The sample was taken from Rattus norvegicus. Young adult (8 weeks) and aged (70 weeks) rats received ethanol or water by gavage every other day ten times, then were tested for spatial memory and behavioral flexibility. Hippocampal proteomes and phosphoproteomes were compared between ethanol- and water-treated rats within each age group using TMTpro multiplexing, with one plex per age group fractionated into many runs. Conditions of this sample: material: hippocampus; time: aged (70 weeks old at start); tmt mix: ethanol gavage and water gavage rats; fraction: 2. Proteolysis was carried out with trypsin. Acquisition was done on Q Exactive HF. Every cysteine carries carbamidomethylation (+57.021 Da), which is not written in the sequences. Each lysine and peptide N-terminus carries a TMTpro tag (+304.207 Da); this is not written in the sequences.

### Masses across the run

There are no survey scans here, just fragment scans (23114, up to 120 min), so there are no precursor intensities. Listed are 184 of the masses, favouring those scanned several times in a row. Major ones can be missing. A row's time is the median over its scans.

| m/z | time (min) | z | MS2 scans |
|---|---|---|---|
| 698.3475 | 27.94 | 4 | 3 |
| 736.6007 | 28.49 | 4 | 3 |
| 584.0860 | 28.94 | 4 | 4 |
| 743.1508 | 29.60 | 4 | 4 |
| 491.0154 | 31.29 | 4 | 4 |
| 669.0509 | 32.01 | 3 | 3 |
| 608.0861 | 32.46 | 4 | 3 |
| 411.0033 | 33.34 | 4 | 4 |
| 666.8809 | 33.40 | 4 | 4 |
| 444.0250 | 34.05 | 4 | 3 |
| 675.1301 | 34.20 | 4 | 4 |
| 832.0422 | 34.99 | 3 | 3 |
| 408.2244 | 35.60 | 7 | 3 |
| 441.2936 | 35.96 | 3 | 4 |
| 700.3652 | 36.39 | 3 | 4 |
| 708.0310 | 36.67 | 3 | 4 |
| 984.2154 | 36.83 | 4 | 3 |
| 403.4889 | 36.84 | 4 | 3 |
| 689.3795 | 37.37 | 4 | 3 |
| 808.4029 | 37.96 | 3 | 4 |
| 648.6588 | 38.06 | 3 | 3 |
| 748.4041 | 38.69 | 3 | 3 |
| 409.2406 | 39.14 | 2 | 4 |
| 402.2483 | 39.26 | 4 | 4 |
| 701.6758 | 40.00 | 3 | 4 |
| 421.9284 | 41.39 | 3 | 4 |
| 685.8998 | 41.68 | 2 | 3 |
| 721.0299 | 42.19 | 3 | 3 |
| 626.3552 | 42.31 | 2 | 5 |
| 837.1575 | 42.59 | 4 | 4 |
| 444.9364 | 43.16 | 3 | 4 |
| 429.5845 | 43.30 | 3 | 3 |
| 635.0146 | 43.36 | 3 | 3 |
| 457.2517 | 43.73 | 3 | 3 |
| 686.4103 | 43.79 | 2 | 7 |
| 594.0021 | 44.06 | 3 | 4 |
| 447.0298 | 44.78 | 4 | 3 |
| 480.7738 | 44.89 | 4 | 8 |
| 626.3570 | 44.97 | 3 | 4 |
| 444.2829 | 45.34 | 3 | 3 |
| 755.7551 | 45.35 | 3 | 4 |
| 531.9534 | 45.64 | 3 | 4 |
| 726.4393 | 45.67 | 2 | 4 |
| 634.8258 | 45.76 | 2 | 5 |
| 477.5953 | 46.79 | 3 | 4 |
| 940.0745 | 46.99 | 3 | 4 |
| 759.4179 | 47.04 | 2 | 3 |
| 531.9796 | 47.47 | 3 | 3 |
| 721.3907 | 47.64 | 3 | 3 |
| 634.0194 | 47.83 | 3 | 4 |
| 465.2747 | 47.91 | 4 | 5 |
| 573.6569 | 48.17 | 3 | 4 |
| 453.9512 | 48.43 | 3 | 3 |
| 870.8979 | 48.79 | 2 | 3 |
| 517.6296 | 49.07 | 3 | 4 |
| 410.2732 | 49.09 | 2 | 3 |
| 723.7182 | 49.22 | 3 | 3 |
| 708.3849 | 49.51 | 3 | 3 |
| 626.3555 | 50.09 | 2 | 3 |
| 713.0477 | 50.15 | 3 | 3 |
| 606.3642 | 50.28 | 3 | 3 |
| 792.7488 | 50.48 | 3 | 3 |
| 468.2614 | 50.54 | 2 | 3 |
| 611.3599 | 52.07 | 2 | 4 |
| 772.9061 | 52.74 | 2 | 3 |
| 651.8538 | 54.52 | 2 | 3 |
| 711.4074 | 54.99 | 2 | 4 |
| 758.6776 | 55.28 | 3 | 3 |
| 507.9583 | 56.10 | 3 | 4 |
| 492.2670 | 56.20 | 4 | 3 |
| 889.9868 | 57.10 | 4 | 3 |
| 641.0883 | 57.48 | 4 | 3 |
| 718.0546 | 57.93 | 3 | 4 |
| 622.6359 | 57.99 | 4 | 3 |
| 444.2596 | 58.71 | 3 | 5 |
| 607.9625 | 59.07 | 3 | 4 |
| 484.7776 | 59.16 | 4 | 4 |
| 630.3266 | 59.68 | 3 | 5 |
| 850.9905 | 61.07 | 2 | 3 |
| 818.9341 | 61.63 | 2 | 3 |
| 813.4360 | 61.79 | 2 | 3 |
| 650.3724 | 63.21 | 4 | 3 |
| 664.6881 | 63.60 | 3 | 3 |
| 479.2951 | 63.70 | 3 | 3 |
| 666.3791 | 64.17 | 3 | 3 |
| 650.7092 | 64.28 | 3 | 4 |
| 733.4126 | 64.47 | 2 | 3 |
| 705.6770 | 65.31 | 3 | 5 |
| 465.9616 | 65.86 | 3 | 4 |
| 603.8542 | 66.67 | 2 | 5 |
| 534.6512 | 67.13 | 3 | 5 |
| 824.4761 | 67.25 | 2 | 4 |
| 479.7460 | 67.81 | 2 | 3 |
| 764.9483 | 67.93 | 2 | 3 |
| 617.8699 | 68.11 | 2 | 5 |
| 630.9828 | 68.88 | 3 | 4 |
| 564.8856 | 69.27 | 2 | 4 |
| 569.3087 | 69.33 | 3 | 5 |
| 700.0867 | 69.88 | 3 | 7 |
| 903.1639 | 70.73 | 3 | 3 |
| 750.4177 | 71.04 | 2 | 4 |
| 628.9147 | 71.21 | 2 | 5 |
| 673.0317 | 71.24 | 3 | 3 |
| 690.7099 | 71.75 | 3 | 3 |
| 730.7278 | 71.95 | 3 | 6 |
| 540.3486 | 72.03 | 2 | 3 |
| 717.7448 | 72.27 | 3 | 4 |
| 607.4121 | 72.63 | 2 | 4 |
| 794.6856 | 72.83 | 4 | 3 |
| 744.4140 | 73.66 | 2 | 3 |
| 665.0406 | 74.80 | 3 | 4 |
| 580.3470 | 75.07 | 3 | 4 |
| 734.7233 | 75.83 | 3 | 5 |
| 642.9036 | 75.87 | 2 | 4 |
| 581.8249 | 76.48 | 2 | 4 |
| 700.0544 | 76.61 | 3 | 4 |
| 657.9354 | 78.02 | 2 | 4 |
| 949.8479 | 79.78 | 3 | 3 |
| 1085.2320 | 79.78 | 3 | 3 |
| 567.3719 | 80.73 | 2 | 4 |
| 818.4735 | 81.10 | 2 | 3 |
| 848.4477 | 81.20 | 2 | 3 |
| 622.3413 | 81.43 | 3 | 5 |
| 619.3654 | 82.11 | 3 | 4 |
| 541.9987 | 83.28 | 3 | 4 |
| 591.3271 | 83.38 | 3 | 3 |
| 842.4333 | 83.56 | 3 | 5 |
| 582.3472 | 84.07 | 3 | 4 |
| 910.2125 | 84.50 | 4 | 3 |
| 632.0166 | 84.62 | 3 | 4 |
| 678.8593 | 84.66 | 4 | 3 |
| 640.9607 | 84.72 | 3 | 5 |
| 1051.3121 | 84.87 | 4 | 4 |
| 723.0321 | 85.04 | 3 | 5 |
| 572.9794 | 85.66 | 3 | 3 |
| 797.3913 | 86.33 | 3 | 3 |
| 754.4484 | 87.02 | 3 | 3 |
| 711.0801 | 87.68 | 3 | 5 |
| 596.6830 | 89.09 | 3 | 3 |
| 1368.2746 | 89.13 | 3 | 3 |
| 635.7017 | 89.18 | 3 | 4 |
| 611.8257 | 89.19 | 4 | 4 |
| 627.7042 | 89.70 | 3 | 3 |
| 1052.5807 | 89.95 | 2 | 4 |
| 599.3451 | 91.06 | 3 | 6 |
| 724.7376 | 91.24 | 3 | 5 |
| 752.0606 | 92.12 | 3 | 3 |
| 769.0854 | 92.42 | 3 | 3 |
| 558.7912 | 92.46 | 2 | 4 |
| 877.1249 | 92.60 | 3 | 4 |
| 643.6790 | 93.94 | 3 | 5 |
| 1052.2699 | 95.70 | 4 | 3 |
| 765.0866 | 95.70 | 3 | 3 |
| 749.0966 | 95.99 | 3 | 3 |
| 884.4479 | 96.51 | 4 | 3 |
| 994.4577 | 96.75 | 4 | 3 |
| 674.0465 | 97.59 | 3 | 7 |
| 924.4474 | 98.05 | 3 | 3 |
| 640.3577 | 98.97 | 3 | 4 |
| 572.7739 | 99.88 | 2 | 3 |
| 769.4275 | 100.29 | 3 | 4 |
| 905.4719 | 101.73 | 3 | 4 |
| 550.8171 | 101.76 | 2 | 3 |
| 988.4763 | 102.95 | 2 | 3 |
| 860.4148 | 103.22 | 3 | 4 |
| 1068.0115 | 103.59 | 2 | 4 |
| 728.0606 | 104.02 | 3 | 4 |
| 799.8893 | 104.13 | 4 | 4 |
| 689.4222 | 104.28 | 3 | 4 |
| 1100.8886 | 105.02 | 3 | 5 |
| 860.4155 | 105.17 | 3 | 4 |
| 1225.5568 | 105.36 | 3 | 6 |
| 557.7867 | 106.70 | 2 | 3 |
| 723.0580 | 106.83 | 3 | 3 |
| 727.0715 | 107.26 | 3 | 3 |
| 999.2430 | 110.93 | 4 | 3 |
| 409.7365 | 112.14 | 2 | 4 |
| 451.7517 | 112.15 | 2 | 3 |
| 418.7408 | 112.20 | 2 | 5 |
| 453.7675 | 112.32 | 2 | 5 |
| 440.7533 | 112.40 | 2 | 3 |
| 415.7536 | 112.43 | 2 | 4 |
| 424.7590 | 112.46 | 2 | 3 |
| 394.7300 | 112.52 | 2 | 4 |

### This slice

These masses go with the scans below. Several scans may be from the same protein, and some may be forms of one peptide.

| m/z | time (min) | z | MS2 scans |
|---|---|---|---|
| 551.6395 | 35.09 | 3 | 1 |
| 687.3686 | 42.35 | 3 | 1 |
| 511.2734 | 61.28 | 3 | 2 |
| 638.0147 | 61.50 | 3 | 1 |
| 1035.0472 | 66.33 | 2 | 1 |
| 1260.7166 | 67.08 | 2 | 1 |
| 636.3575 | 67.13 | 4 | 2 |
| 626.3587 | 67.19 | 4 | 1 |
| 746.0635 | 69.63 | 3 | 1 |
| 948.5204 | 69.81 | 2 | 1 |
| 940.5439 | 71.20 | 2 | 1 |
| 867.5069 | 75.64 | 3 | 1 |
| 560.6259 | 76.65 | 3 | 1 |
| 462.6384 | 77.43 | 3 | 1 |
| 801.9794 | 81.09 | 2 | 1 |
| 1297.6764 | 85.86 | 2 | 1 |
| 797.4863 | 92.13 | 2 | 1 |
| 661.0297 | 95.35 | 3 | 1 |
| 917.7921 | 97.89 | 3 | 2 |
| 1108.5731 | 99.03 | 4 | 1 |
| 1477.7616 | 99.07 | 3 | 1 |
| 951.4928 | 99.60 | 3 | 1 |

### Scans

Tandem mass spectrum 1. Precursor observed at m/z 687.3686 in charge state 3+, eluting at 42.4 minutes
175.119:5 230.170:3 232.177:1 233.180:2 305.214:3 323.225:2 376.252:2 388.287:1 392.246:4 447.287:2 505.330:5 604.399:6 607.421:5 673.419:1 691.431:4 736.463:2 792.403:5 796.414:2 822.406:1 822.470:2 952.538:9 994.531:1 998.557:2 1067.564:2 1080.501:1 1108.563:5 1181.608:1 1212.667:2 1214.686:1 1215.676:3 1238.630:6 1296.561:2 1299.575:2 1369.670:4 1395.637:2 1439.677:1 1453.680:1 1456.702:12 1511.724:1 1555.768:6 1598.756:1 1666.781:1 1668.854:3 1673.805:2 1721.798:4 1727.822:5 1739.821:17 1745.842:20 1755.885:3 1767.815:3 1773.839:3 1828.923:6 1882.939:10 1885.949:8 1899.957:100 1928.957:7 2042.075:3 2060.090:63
Putative peptide: SLVSMGNDSEEKR
Assignment confidence: 0.99
Competing matches: -
Peak identities: 175.119 y1, 607.421 y2, 736.463 y3, 952.538 y5, 1067.564 y6, 1181.608 y7, 1238.630 y8, 1369.670 y9, 1456.702 y10, 1555.768 y11, 1668.854 y12, 392.246 b1, 505.330 b2, 604.399 b3, 691.431 b4, 822.470 b5, 1108.563 b8, 1453.680 b11, 1439.677 y10-NH3, 673.419 b4-H2O, 2060.090 parent, 305.214 cleaved tag

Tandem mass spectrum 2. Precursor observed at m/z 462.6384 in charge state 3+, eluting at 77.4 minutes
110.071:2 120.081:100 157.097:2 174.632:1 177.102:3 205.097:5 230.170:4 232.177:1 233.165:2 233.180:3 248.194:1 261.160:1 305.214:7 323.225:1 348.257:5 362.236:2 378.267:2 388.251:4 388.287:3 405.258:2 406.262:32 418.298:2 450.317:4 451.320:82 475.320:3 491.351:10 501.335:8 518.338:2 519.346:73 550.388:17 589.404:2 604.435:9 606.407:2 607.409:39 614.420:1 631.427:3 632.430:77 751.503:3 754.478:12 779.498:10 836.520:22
Putative peptide: TILFGVK
Assignment confidence: 0.99
Competing matches: -
Peak identities: 451.320 y1, 550.388 y2, 607.409 y3, 754.478 y4, 406.262 b1, 519.346 b2, 632.430 b3, 779.498 b4, 836.520 b5, 501.335 b2-H2O, 614.420 b3-H2O, 378.267 a1, 491.351 a2, 604.435 a3, 751.503 a4, 157.097 int GV, 177.102 int FG-CO, 205.097 int FG, 233.165 int LF-CO, 261.160 int LF, 120.081 immonium F, 305.214 cleaved tag

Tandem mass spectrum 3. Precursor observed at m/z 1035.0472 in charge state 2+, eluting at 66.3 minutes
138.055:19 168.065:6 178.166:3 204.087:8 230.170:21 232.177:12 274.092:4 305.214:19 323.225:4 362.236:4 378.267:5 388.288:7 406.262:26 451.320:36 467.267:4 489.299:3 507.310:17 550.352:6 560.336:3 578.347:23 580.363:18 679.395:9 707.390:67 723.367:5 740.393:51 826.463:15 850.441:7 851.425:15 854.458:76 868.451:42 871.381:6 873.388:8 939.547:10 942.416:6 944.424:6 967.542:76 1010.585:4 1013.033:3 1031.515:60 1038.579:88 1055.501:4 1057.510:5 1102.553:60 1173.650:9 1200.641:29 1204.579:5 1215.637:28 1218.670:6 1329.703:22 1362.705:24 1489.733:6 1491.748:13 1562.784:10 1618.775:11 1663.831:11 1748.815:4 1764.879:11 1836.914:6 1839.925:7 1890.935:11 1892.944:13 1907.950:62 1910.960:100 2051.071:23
Putative peptide: TTAEFLAYQCEK
Assignment confidence: 0.99
Competing matches: -
Peak identities: 451.320 y1, 580.363 y2, 740.393 y3, 868.451 y4, 1031.515 y5, 1102.553 y6, 1215.637 y7, 1362.705 y8, 1491.748 y9, 1562.784 y10, 1663.831 y11, 406.262 b1, 507.310 b2, 578.347 b3, 707.390 b4, 854.458 b5, 967.542 b6, 1038.579 b7, 1329.703 b9, 1489.733 b10, 1618.775 b11, 723.367 y3-NH3, 850.441 y4-H2O, 851.425 y4-NH3, 489.299 b2-H2O, 560.336 b3-H2O, 378.267 a1, 550.352 a3, 679.395 a4, 826.463 a5, 939.547 a6, 1010.585 a7, 305.214 cleaved tag

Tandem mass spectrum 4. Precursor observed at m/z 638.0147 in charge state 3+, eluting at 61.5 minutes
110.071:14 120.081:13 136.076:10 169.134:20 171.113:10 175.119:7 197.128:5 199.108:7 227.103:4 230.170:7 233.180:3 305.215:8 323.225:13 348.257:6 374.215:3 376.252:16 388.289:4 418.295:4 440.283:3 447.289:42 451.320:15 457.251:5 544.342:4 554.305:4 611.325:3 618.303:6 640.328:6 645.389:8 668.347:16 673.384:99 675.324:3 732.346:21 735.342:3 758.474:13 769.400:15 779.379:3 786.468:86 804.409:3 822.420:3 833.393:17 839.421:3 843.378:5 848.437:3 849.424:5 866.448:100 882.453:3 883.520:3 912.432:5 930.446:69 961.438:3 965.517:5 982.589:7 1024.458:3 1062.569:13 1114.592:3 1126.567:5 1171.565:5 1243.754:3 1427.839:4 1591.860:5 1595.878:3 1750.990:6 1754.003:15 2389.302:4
Putative peptide: AAPELPVPTGGPM(ox)AGAR
Assignment confidence: 0.95
Competing matches: -
Peak identities: 175.119 y1, 374.215 y4, 618.303 y6, 675.324 y7, 732.346 y8, 833.393 y9, 930.446 y10, 1126.567 y12, 376.252 b1, 447.289 b2, 544.342 b3, 673.384 b4, 786.468 b5, 883.520 b6, 982.589 b7, 457.251 y5-CH4SO, 554.305 y6-CH4SO, 668.347 y8-CH4SO, 769.400 y9-CH4SO, 866.448 y10-CH4SO, 912.432 y10-H2O, 965.517 y11-CH4SO, 1062.569 y12-CH4SO, 611.325 y13-H2O^2+, 1591.860 b14-H2O, 348.257 a1, 645.389 a4, 758.474 a5, 169.134 int PV-CO, 171.113 int PT-CO, 197.128 int PV, 199.108 int PT, 227.103 int PE, 305.215 cleaved tag

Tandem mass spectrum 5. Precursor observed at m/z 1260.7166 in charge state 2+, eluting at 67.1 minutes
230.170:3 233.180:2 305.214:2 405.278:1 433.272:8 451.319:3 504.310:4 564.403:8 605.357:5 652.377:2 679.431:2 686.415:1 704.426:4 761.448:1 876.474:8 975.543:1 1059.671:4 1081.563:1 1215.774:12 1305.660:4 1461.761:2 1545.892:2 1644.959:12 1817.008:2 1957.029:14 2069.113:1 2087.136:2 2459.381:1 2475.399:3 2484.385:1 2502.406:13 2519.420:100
Putative peptide: QATVGDVNTDRPGLLDLK
Assignment confidence: 0.99
Competing matches: -
Peak identities: 451.319 y1, 564.403 y2, 679.431 y3, 1059.671 y7, 1215.774 y8, 1545.892 y11, 1644.959 y12, 1817.008 y14, 433.272 b1, 504.310 b2, 605.357 b3, 704.426 b4, 761.448 b5, 876.474 b6, 975.543 b7, 1305.660 b10, 1461.761 b11, 1957.029 b16, 686.415 b4-H2O, 405.278 a1, 305.214 cleaved tag

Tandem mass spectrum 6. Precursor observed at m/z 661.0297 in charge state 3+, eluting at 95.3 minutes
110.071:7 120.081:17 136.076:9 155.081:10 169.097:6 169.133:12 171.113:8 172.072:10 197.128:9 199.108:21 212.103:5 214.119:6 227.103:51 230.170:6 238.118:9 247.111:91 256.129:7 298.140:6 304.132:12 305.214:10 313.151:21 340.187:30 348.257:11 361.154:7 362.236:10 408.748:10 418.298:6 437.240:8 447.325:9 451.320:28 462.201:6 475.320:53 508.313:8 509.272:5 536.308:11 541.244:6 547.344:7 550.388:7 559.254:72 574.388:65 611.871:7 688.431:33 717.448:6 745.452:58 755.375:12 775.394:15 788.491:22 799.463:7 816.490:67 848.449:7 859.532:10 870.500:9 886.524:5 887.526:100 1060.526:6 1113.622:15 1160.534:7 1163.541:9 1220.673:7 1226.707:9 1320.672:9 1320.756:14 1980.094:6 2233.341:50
Putative peptide: GIVNGAAPELPVPTGGPM
Assignment confidence: 0.99
Competing matches: -
Peak identities: 247.111 y2, 304.132 y3, 361.154 y4, 462.201 y5, 559.254 y6, 755.375 y8, 362.236 b1, 475.320 b2, 574.388 b3, 688.431 b4, 745.452 b5, 816.490 b6, 887.526 b7, 1113.622 b9, 1226.707 b10, 541.244 y6-H2O, 799.463 b6-NH3, 870.500 b7-NH3, 447.325 a2, 788.491 a6, 859.532 a7, 155.081 int GP, 169.097 int AP, 169.133 int PV-CO, 171.113 int PT-CO, 172.072 int NG, 197.128 int PV, 199.108 int PT, 212.103 int GGP, 214.119 int VN, 227.103 int PE, 238.118 int PTG-H2O, 256.129 int PTG, 298.140 int APE, 313.151 int PTGG, 340.187 int PEL, 437.240 int PELP, 509.272 int PVPTGG, 536.308 int PELPV, 305.214 cleaved tag

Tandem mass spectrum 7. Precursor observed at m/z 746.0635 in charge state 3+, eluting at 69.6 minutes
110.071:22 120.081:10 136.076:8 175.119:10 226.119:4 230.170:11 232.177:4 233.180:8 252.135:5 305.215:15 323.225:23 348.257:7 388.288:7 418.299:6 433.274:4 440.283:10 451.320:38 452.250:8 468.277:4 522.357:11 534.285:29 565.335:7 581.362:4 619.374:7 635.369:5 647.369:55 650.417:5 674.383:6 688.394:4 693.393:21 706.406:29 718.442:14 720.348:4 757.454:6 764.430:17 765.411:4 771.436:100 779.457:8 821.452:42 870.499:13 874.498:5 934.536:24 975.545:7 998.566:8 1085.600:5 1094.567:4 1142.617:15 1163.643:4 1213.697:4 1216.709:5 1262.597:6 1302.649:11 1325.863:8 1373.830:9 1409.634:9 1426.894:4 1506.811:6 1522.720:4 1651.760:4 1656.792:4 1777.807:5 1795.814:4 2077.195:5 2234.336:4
Putative peptide: M(ox)LQAGLCGSQVPSGEILR
Assignment confidence: 0.99
Competing matches: -
Peak identities: 175.119 y1, 674.383 y6, 771.436 y7, 870.499 y8, 998.566 y9, 1085.600 y10, 1142.617 y11, 1302.649 y12, 452.250 b1, 565.335 b2, 693.393 b3, 764.430 b4, 821.452 b5, 934.536 b6, 1094.567 b7, 757.454 b5-CH4SO, 305.215 cleaved tag

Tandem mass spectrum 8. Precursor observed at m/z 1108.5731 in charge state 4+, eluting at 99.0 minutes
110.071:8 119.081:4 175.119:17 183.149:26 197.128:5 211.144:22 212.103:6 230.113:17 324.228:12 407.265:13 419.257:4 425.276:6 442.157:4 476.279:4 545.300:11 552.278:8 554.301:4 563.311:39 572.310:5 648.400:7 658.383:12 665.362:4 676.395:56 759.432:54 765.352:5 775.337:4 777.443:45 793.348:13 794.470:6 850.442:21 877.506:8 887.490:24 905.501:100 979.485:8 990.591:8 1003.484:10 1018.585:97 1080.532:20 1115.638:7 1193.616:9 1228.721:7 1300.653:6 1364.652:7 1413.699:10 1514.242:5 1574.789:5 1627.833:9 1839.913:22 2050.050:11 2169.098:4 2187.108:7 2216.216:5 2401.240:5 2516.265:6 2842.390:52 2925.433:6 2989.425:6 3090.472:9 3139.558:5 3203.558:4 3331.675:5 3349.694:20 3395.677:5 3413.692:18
Putative peptide: NGSITQIPILTM(ox)PNDDITHPIPDLTGYITEGQIYVDR
Assignment confidence: 0.99
Competing matches: -
Peak identities: 175.119 y1, 552.278 y4, 665.362 y5, 850.442 y7, 979.485 y8, 1080.532 y9, 1193.616 y10, 1413.699 y12, 1627.833 y14, 1839.913 y16, 2050.050 y18, 2187.108 y19, 2401.240 y21, 2516.265 y22, 2842.390 y25, 2989.425 y26, 3090.472 y27, 3203.558 y28, 3413.692 y30, 419.257 b1, 476.279 b2, 563.311 b3, 676.395 b4, 777.443 b5, 905.501 b6, 1018.585 b7, 1115.638 b8, 1228.721 b9, 2169.098 y19-H2O, 1364.652 y24-NH3^2+, 2925.433 y26-CH4SO, 3139.558 y28-CH4SO, 3349.694 y30-CH4SO, 3395.677 y30-H2O, 545.300 b3-H2O, 658.383 b4-H2O, 759.432 b5-H2O, 887.490 b6-H2O, 648.400 a4, 877.506 a6, 990.591 a7, 183.149 int IP-CO, 211.144 int IP, 212.103 int PN, 230.113 int TQ, 324.228 int IPI, 425.276 int PILT, 442.157 int PNDD, 572.310 int PILTM(ox), 110.071 immonium H

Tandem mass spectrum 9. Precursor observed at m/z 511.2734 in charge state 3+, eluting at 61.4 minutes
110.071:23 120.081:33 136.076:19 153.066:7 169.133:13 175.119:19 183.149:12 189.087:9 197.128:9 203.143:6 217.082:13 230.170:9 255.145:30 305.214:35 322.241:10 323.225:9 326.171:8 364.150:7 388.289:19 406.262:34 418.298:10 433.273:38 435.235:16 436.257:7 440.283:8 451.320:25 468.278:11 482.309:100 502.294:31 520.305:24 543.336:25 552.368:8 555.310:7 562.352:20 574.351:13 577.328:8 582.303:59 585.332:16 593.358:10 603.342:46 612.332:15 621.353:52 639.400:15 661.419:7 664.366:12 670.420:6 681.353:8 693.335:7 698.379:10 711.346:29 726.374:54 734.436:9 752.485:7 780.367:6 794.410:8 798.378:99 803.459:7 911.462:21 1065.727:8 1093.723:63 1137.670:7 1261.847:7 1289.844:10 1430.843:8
Putative peptide: QSTLSEFYPR
Assignment confidence: 0.99
Competing matches: -
Peak identities: 175.119 y1, 435.235 y3, 582.303 y4, 711.346 y5, 798.378 y6, 911.462 y7, 433.273 b1, 520.305 b2, 621.353 b3, 734.436 b4, 255.145 y2-NH3, 693.335 y5-H2O, 780.367 y6-H2O, 502.294 b2-H2O, 603.342 b3-H2O, 803.459 b5-H2O, 593.358 a3, 189.087 int ST, 217.082 int SE, 364.150 int SEF, 120.081 immonium F, 136.076 immonium Y, 305.214 cleaved tag

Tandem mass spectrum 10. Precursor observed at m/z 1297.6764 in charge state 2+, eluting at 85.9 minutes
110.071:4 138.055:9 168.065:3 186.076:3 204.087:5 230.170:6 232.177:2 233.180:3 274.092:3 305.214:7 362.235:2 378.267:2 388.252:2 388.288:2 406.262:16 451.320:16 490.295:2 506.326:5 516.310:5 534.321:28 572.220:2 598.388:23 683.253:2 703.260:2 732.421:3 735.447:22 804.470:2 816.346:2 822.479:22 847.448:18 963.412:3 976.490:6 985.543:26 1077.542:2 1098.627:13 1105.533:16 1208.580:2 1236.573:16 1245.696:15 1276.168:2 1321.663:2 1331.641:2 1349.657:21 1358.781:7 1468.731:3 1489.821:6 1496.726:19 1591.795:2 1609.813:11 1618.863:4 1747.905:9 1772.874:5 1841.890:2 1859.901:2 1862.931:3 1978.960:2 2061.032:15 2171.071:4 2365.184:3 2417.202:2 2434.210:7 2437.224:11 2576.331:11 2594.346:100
Putative peptide: TQPTDEEMLFIYSHFK
Assignment confidence: 0.99
Competing matches: -
Peak identities: 451.320 y1, 598.388 y2, 735.447 y3, 822.479 y4, 985.543 y5, 1098.627 y6, 1245.696 y7, 1358.781 y8, 1489.821 y9, 1618.863 y10, 1747.905 y11, 1862.931 y12, 2061.032 y14, 406.262 b1, 534.321 b2, 732.421 b4, 847.448 b5, 976.490 b6, 1105.533 b7, 1236.573 b8, 1349.657 b9, 1496.726 b10, 1609.813 b11, 1772.874 b12, 1859.901 b13, 804.470 y4-H2O, 2171.071 y15-H2O, 516.310 b2-H2O, 1331.641 b9-H2O, 1591.795 b11-H2O, 1841.890 b13-H2O, 1978.960 b14-H2O, 378.267 a1, 506.326 a2, 1077.542 a7, 1208.580 a8, 1321.663 a9, 1468.731 a10, 2594.346 parent, 572.220 int PTDEE, 703.260 int PTDEEM, 110.071 immonium H, 305.214 cleaved tag

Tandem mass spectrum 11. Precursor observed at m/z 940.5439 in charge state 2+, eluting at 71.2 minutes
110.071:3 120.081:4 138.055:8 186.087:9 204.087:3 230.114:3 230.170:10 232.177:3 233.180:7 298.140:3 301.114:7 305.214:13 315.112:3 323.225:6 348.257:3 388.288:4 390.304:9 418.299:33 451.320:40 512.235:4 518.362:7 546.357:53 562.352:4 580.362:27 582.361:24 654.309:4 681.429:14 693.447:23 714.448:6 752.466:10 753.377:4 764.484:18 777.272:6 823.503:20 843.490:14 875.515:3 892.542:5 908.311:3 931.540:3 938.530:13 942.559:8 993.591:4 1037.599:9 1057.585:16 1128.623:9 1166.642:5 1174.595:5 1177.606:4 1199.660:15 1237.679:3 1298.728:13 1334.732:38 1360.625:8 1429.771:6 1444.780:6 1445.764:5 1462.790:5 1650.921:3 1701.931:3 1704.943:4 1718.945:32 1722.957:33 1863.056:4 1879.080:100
Putative peptide: LQPAEVDAAVMK
Assignment confidence: 0.99
Competing matches: -
Peak identities: 451.320 y1, 582.361 y2, 681.429 y3, 752.466 y4, 823.503 y5, 938.530 y6, 1037.599 y7, 1166.642 y8, 1237.679 y9, 1334.732 y10, 1462.790 y11, 418.299 b1, 546.357 b2, 714.448 b4, 843.490 b5, 942.559 b6, 1057.585 b7, 1128.623 b8, 1199.660 b9, 1298.728 b10, 1429.771 b11, 1444.780 y11-H2O, 1445.764 y11-NH3, 390.304 a1, 518.362 a2, 931.540 parent-H2O^2+, 298.140 int PAE, 512.235 int PAEVD, 305.214 cleaved tag

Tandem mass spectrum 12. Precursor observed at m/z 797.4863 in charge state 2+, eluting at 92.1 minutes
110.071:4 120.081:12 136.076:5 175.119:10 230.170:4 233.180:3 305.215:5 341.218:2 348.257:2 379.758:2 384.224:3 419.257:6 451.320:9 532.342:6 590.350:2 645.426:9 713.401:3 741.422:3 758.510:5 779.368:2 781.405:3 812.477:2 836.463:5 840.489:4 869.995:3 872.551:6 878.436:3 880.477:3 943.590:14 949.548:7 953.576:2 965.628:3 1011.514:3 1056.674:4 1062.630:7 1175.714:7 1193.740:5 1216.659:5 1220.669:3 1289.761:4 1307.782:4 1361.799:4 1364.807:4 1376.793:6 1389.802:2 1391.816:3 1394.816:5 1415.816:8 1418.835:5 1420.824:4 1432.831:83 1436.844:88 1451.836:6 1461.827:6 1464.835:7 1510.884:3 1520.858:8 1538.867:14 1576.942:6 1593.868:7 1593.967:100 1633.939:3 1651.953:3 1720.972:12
Putative peptide: NLLLNALYTVR
Assignment confidence: 0.99
Competing matches: -
Peak identities: 175.119 y1, 836.463 y7, 949.548 y8, 1062.630 y9, 1175.714 y10, 419.257 b1, 532.342 b2, 645.426 b3, 758.510 b4, 872.551 b5, 943.590 b6, 1056.674 b7, 1593.967 parent, 136.076 immonium Y, 305.215 cleaved tag

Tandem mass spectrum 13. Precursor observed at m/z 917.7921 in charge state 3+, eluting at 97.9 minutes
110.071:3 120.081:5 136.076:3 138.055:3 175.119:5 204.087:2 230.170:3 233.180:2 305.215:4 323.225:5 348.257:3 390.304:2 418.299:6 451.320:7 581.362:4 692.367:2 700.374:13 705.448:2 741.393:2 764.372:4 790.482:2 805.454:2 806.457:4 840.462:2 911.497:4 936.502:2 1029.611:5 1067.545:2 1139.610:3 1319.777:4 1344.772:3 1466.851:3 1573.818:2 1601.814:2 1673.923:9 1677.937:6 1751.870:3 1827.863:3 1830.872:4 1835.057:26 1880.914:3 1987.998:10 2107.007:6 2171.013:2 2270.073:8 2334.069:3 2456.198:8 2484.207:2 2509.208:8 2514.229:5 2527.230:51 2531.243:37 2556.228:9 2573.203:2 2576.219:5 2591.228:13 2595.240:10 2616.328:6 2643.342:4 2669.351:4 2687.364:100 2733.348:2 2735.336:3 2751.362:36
Putative peptide: none found

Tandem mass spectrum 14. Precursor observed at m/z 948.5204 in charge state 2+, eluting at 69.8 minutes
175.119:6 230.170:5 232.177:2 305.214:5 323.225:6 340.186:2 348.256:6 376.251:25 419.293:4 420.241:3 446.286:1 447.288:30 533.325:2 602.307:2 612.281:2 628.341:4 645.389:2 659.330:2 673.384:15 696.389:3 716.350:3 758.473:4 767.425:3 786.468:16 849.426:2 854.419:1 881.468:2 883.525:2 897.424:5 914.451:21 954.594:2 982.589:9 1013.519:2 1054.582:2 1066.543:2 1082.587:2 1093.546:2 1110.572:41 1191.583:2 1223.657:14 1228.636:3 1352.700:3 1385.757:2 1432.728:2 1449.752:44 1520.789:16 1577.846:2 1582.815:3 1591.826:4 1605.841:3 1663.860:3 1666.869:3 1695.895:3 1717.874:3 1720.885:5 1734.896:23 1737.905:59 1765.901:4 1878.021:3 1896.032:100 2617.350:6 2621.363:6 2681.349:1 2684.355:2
Against scan 4, the neutral mass is about 16.00 Da lighter. Recurring here: scan 4's b1, b2, b4, b5, b6, b7 and y1. Shifted by that mass: scan 4's y6 to 602.307, y7 to 659.330, y8 to 716.350, y10 to 914.451, y12 to 1110.572.
Putative peptide: AAPELPVPTGGPMAGAR
Assignment confidence: 0.99
Competing matches: -
Peak identities: 175.119 y1, 602.307 y6, 659.330 y7, 716.350 y8, 914.451 y10, 1013.519 y11, 1110.572 y12, 1223.657 y13, 1352.700 y14, 1449.752 y15, 1520.789 y16, 376.251 b1, 447.288 b2, 673.384 b4, 786.468 b5, 883.525 b6, 982.589 b7, 897.424 y10-NH3, 1093.546 y12-NH3, 1432.728 y15-NH3, 348.256 a1, 419.293 a2, 645.389 a4, 758.473 a5, 954.594 a7, 1896.032 parent, 340.186 int PEL, 305.214 cleaved tag

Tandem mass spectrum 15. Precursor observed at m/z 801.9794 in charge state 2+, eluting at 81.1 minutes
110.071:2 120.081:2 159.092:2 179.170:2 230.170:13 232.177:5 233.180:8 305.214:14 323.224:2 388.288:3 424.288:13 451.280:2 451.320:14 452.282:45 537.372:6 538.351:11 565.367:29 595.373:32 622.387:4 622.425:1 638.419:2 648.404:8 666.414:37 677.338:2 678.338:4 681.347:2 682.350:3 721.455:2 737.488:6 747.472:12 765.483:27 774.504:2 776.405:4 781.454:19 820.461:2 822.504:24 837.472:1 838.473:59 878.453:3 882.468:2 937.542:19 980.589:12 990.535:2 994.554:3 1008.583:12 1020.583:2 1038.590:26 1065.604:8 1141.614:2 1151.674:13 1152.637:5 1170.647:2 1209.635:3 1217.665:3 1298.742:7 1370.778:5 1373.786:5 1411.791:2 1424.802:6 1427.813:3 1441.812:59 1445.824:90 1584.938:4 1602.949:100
Putative peptide: FITVGWGSK
Assignment confidence: 0.99
Competing matches: -
Peak identities: 451.320 y1, 538.351 y2, 595.373 y3, 781.454 y4, 838.473 y5, 937.542 y6, 1038.590 y7, 1151.674 y8, 452.282 b1, 565.367 b2, 666.414 b3, 765.483 b4, 822.504 b5, 1008.583 b6, 1065.604 b7, 1152.637 b8, 820.461 y5-H2O, 1020.583 y7-H2O, 648.404 b3-H2O, 747.472 b4-H2O, 424.288 a1, 537.372 a2, 638.419 a3, 737.488 a4, 980.589 a6, 1602.949 parent, 120.081 immonium F, 159.092 immonium W, 305.214 cleaved tag

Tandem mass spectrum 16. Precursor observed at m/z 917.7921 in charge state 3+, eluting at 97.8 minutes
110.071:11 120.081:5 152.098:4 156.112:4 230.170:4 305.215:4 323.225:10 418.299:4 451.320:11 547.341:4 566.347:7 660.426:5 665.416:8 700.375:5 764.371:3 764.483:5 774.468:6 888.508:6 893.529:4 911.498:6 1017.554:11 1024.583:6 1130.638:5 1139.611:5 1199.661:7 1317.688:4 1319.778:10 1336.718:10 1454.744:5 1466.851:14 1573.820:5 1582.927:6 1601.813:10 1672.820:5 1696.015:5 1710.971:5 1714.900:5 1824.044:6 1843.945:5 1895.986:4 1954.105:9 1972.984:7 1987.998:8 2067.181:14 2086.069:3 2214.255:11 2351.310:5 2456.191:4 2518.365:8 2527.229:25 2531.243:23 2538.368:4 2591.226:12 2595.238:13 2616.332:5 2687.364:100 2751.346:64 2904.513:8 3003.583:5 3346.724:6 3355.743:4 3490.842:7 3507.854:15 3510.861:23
Putative peptide: no reliable match

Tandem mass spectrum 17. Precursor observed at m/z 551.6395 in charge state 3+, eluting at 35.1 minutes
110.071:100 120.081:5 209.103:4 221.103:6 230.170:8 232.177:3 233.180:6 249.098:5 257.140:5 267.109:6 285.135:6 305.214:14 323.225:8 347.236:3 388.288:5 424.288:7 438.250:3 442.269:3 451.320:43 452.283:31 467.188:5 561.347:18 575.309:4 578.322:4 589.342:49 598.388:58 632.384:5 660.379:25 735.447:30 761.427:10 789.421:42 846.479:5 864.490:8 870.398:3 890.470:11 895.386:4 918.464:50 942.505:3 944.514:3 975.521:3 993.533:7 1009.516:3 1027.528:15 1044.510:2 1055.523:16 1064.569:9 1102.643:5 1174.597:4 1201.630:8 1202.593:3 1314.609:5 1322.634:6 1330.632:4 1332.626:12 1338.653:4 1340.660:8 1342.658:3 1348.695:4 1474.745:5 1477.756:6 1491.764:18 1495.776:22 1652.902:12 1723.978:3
Putative peptide: FHAEEHFK
Assignment confidence: 0.99
Competing matches: -
Peak identities: 451.320 y1, 598.388 y2, 735.447 y3, 864.490 y4, 993.533 y5, 1064.569 y6, 1201.630 y7, 452.283 b1, 589.342 b2, 660.379 b3, 789.421 b4, 918.464 b5, 1055.523 b6, 1202.593 b7, 846.479 y4-H2O, 975.521 y5-H2O, 424.288 a1, 561.347 a2, 632.384 a3, 761.427 a4, 890.470 a5, 1027.528 a6, 1174.597 a7, 1652.902 parent, 209.103 int HA, 249.098 int EH-H2O, 257.140 int HF-CO, 267.109 int EH, 285.135 int HF, 467.188 int HAEE, 110.071 immonium H, 120.081 immonium F, 305.214 cleaved tag

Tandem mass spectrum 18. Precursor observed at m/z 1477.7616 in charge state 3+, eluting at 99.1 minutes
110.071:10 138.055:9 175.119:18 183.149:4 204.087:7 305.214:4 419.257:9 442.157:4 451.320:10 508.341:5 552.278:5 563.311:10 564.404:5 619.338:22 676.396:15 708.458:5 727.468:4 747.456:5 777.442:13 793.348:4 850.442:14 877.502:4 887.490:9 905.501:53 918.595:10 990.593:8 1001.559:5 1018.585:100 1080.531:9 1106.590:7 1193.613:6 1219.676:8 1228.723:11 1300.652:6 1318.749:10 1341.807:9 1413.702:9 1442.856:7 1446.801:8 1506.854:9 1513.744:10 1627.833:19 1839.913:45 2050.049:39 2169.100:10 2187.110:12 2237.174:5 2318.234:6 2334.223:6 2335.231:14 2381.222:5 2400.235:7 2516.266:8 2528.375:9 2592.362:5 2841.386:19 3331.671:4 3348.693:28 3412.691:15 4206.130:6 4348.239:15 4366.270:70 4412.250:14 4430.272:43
Same neutral mass as scan 8, in a different charge state and at about the same time. Recurring here: scan 8's y9, y10, y12, y14, y16, y18, y19 and y22.
Putative peptide: NGSITQIPILTM(ox)PNDDITHPIPDLTGYITEGQIYVDR
Assignment confidence: 0.99
Competing matches: -
Peak identities: 175.119 y1, 552.278 y4, 850.442 y7, 1080.531 y9, 1193.613 y10, 1413.702 y12, 1627.833 y14, 1839.913 y16, 2050.049 y18, 2187.110 y19, 2516.266 y22, 419.257 b1, 563.311 b3, 676.396 b4, 777.442 b5, 905.501 b6, 1018.585 b7, 1228.723 b9, 1341.807 b10, 1442.856 b11, 2592.362 b21, 2169.100 y19-H2O, 887.490 b6-H2O, 1001.559 b7-NH3, 2318.234 b19-CH4SO, 2528.375 b21-CH4SO, 877.502 a6, 990.593 a7, 442.157 int PNDD, 110.071 immonium H, 305.214 cleaved tag

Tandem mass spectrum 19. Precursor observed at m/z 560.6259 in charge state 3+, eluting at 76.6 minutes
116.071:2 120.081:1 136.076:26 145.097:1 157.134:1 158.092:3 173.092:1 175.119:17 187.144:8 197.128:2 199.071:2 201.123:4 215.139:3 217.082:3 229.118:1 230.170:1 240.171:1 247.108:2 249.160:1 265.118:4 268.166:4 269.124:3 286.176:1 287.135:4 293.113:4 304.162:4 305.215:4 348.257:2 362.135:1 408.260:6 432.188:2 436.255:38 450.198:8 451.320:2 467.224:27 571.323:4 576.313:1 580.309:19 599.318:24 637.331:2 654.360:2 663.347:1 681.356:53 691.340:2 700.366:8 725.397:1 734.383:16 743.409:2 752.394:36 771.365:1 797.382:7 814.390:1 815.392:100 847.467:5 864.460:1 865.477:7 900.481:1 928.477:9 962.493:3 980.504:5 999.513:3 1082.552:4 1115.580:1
Putative peptide: MYTDLATIYER
Assignment confidence: 0.99
Competing matches: -
Peak identities: 175.119 y1, 304.162 y2, 467.224 y3, 580.309 y4, 681.356 y5, 752.394 y6, 865.477 y7, 980.504 y8, 436.255 b1, 599.318 b2, 700.366 b3, 815.392 b4, 928.477 b5, 999.513 b6, 158.092 y1-NH3, 287.135 y2-NH3, 450.198 y3-NH3, 663.347 y5-H2O, 734.383 y6-H2O, 847.467 y7-H2O, 962.493 y8-H2O, 797.382 b4-H2O, 1082.552 b7-H2O, 408.260 a1, 571.323 a2, 900.481 a5, 145.097 int AT-CO, 173.092 int AT, 187.144 int TI-CO, 197.128 int TI-H2O, 199.071 int TD-H2O, 201.123 int DL-CO, 215.139 int TI, 217.082 int TD, 229.118 int DL, 247.108 int YT-H2O, 265.118 int YT, 268.166 int LAT-H2O, 286.176 int LAT, 293.113 int YE, 136.076 immonium Y, 305.215 cleaved tag

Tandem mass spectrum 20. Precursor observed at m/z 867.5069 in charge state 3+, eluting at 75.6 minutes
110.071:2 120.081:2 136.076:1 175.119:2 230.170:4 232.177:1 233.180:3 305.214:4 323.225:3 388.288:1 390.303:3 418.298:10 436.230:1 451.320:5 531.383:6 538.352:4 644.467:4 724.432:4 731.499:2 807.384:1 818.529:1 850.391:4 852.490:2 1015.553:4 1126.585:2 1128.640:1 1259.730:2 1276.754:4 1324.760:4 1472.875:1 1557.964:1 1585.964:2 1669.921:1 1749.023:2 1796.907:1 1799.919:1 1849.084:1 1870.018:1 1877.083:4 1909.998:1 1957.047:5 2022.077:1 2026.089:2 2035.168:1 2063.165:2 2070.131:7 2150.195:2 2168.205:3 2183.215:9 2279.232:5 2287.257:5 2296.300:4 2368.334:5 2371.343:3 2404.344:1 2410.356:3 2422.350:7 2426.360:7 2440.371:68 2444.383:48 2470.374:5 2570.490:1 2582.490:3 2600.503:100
Putative peptide: LILSSSSQRPVIYQWSK
Assignment confidence: 0.99
Competing matches: -
Peak identities: 451.320 y1, 538.352 y2, 724.432 y3, 852.490 y4, 1015.553 y5, 1128.640 y6, 1324.760 y8, 1870.018 y13, 1957.047 y14, 2070.131 y15, 2183.215 y16, 418.298 b1, 531.383 b2, 644.467 b3, 731.499 b4, 818.529 b5, 1276.754 b9, 1472.875 b11, 1585.964 b12, 1749.023 b13, 1877.083 b14, 2063.165 b15, 2150.195 b16, 1259.730 b9-NH3, 390.303 a1, 1557.964 a12, 1849.084 a14, 2035.168 a15, 2600.503 parent, 136.076 immonium Y, 305.214 cleaved tag

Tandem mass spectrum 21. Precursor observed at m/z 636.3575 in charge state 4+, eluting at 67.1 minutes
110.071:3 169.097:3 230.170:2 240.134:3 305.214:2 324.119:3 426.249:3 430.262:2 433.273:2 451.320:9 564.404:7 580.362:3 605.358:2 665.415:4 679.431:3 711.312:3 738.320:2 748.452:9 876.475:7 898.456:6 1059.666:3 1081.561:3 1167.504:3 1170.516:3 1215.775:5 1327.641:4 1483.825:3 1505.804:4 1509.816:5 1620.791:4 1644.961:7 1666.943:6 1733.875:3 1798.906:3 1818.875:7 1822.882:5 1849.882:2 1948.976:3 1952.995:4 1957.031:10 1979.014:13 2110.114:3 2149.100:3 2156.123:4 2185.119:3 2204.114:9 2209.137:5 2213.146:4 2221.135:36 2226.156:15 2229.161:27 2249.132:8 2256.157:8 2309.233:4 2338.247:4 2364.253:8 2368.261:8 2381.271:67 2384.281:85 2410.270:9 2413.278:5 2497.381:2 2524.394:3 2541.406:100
Putative peptide: QATVGDVNTDRPGLLDLK, carrying a sodium ion in place of a proton (+21.982 Da) at an undetermined site
Assignment confidence: 0.40
Competing matches: something unlisted [0.60]
Peak identities: 451.320 y1, 564.404 y2, 679.431 y3, 1059.666 y7, 1215.775 y8, 1644.961 y12, 433.273 b1, 605.358 b3, 898.456 b6, 1327.641 b10, 1979.014 b16, 1620.791 b13-NH3, 1733.875 b14-NH3, 305.214 cleaved tag

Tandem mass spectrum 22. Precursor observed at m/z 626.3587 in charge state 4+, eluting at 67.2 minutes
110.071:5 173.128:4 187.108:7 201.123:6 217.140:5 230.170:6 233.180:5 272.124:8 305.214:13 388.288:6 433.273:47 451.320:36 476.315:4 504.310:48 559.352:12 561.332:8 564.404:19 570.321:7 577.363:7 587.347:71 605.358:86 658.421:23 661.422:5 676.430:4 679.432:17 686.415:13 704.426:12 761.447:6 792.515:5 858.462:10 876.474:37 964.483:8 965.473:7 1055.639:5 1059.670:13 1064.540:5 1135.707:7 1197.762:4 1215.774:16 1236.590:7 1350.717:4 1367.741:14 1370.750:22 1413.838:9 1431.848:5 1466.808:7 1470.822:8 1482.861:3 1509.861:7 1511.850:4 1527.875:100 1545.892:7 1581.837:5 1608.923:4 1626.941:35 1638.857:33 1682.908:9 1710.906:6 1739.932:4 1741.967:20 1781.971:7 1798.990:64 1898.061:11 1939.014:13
Putative peptide: no reliable match

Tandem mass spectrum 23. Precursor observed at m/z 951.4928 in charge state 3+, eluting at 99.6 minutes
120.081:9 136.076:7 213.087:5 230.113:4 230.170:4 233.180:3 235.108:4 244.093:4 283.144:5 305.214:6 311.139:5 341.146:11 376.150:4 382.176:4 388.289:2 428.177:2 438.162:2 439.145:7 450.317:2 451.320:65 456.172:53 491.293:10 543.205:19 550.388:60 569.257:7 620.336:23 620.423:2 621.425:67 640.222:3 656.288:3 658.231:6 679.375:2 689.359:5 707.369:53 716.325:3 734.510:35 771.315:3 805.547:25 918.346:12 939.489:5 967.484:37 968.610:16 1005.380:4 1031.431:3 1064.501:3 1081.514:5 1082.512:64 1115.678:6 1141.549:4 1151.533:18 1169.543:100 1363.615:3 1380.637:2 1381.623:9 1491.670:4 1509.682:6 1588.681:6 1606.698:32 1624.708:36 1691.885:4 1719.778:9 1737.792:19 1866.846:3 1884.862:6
Putative peptide: WESPYDSPDQDLFYAIAVK
Assignment confidence: 0.99
Competing matches: -
Peak identities: 451.320 y1, 550.388 y2, 621.425 y3, 734.510 y4, 805.547 y5, 968.610 y6, 1115.678 y7, 491.293 b1, 620.336 b2, 707.369 b3, 967.484 b5, 1082.512 b6, 1169.543 b7, 1381.623 b9, 1509.682 b10, 1624.708 b11, 1737.792 b12, 1884.862 b13, 689.359 b3-H2O, 1064.501 b6-H2O, 1151.533 b7-H2O, 1363.615 b9-H2O, 1491.670 b10-H2O, 1606.698 b11-H2O, 1719.778 b12-H2O, 1866.846 b13-H2O, 679.375 a3, 939.489 a5, 1141.549 a7, 213.087 int PD, 235.108 int YA, 244.093 int DQ, 283.144 int FY-CO, 311.139 int FY, 341.146 int PDQ, 376.150 int PYD, 382.176 int FYA, 428.177 int SPDQ, 456.172 int PDQD, 569.257 int PDQDL, 716.325 int PDQDLF, 120.081 immonium F, 136.076 immonium Y, 305.214 cleaved tag

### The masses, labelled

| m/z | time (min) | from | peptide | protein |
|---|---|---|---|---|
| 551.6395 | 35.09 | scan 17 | FHAEEHFK | Zzef1 |
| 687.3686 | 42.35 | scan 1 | SLVSMGNDSEEKR | Zzef1 |
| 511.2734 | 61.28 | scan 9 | QSTLSEFYPR | Atp6v1b2 |
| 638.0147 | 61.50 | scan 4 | AAPELPVPTGGPM(ox)AGAR | Atp6v1b2 |
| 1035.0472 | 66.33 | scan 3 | TTAEFLAYQCEK | Atp6v1b2 |
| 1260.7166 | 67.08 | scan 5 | QATVGDVNTDRPGLLDLK | Dbi |
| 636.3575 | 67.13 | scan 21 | QATVGDVNTDRPGLLDLK with a sodium ion in place of a proton (+21.982 Da); the site is not settled (only a guess) | Dbi, if the peptide is right |
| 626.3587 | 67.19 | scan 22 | no label | - |
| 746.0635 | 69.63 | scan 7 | M(ox)LQAGLCGSQVPSGEILR | Elp1 |
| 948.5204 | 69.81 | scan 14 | AAPELPVPTGGPMAGAR | Atp6v1b2 |
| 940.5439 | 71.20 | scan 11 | LQPAEVDAAVMK | Zzef1 |
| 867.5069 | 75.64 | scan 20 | LILSSSSQRPVIYQWSK | Lgi1 |
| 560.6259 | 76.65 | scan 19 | MYTDLATIYER | Atp6v1b2 |
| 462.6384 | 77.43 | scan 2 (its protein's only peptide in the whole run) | TILFGVK | Atp13a1 (rests on one peptide) |
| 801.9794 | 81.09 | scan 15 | FITVGWGSK | Elp1 |
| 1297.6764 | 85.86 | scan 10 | TQPTDEEMLFIYSHFK | Dbi |
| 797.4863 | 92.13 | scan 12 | NLLLNALYTVR | Sorl1 |
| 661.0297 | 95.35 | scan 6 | GIVNGAAPELPVPTGGPM | Atp6v1b2 |
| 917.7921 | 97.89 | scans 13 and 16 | no label | - |
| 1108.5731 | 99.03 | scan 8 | NGSITQIPILTM(ox)PNDDITHPIPDLTGYITEGQIYVDR | Atp6v1b2 |
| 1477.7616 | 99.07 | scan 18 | NGSITQIPILTM(ox)PNDDITHPIPDLTGYITEGQIYVDR | Atp6v1b2 |
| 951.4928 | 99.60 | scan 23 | WESPYDSPDQDLFYAIAVK | Sorl1 |

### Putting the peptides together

- Scans 1, 11 and 17: 3 peptides of Zinc finger ZZ-type and EF-hand domain containing 1 (Zzef1, D3ZG78). These scans cover residues 611-618, 1392-1404 and 2151-2162 of its 2965 residues.
- Scans 3, 4, 6, 8, 9, 14, 18 and 19: 6 peptides of V-type proton ATPase subunit B, brain isoform (Atp6v1b2, P62815). These scans cover residues 8-29, 280-291, 327-337, 345-381 and 497-506 of its 511 residues.
- Scans 5 and 10: 2 peptides of Acyl-CoA-binding protein (Dbi, P11030). These scans cover residues 18-51 of its 87 residues. Scan 21 may belong here too.
- Scans 7 and 15: 2 peptides of Elongator complex protein 1 (Elp1, Q8VHU4). These scans cover residues 158-166 and 671-688 of its 1331 residues.
- Scans 12 and 23: 2 peptides of Sortilin-related receptor (Sorl1, P0DSP1). These scans cover residues 1712-1722 and 1953-1971 of its 2215 residues.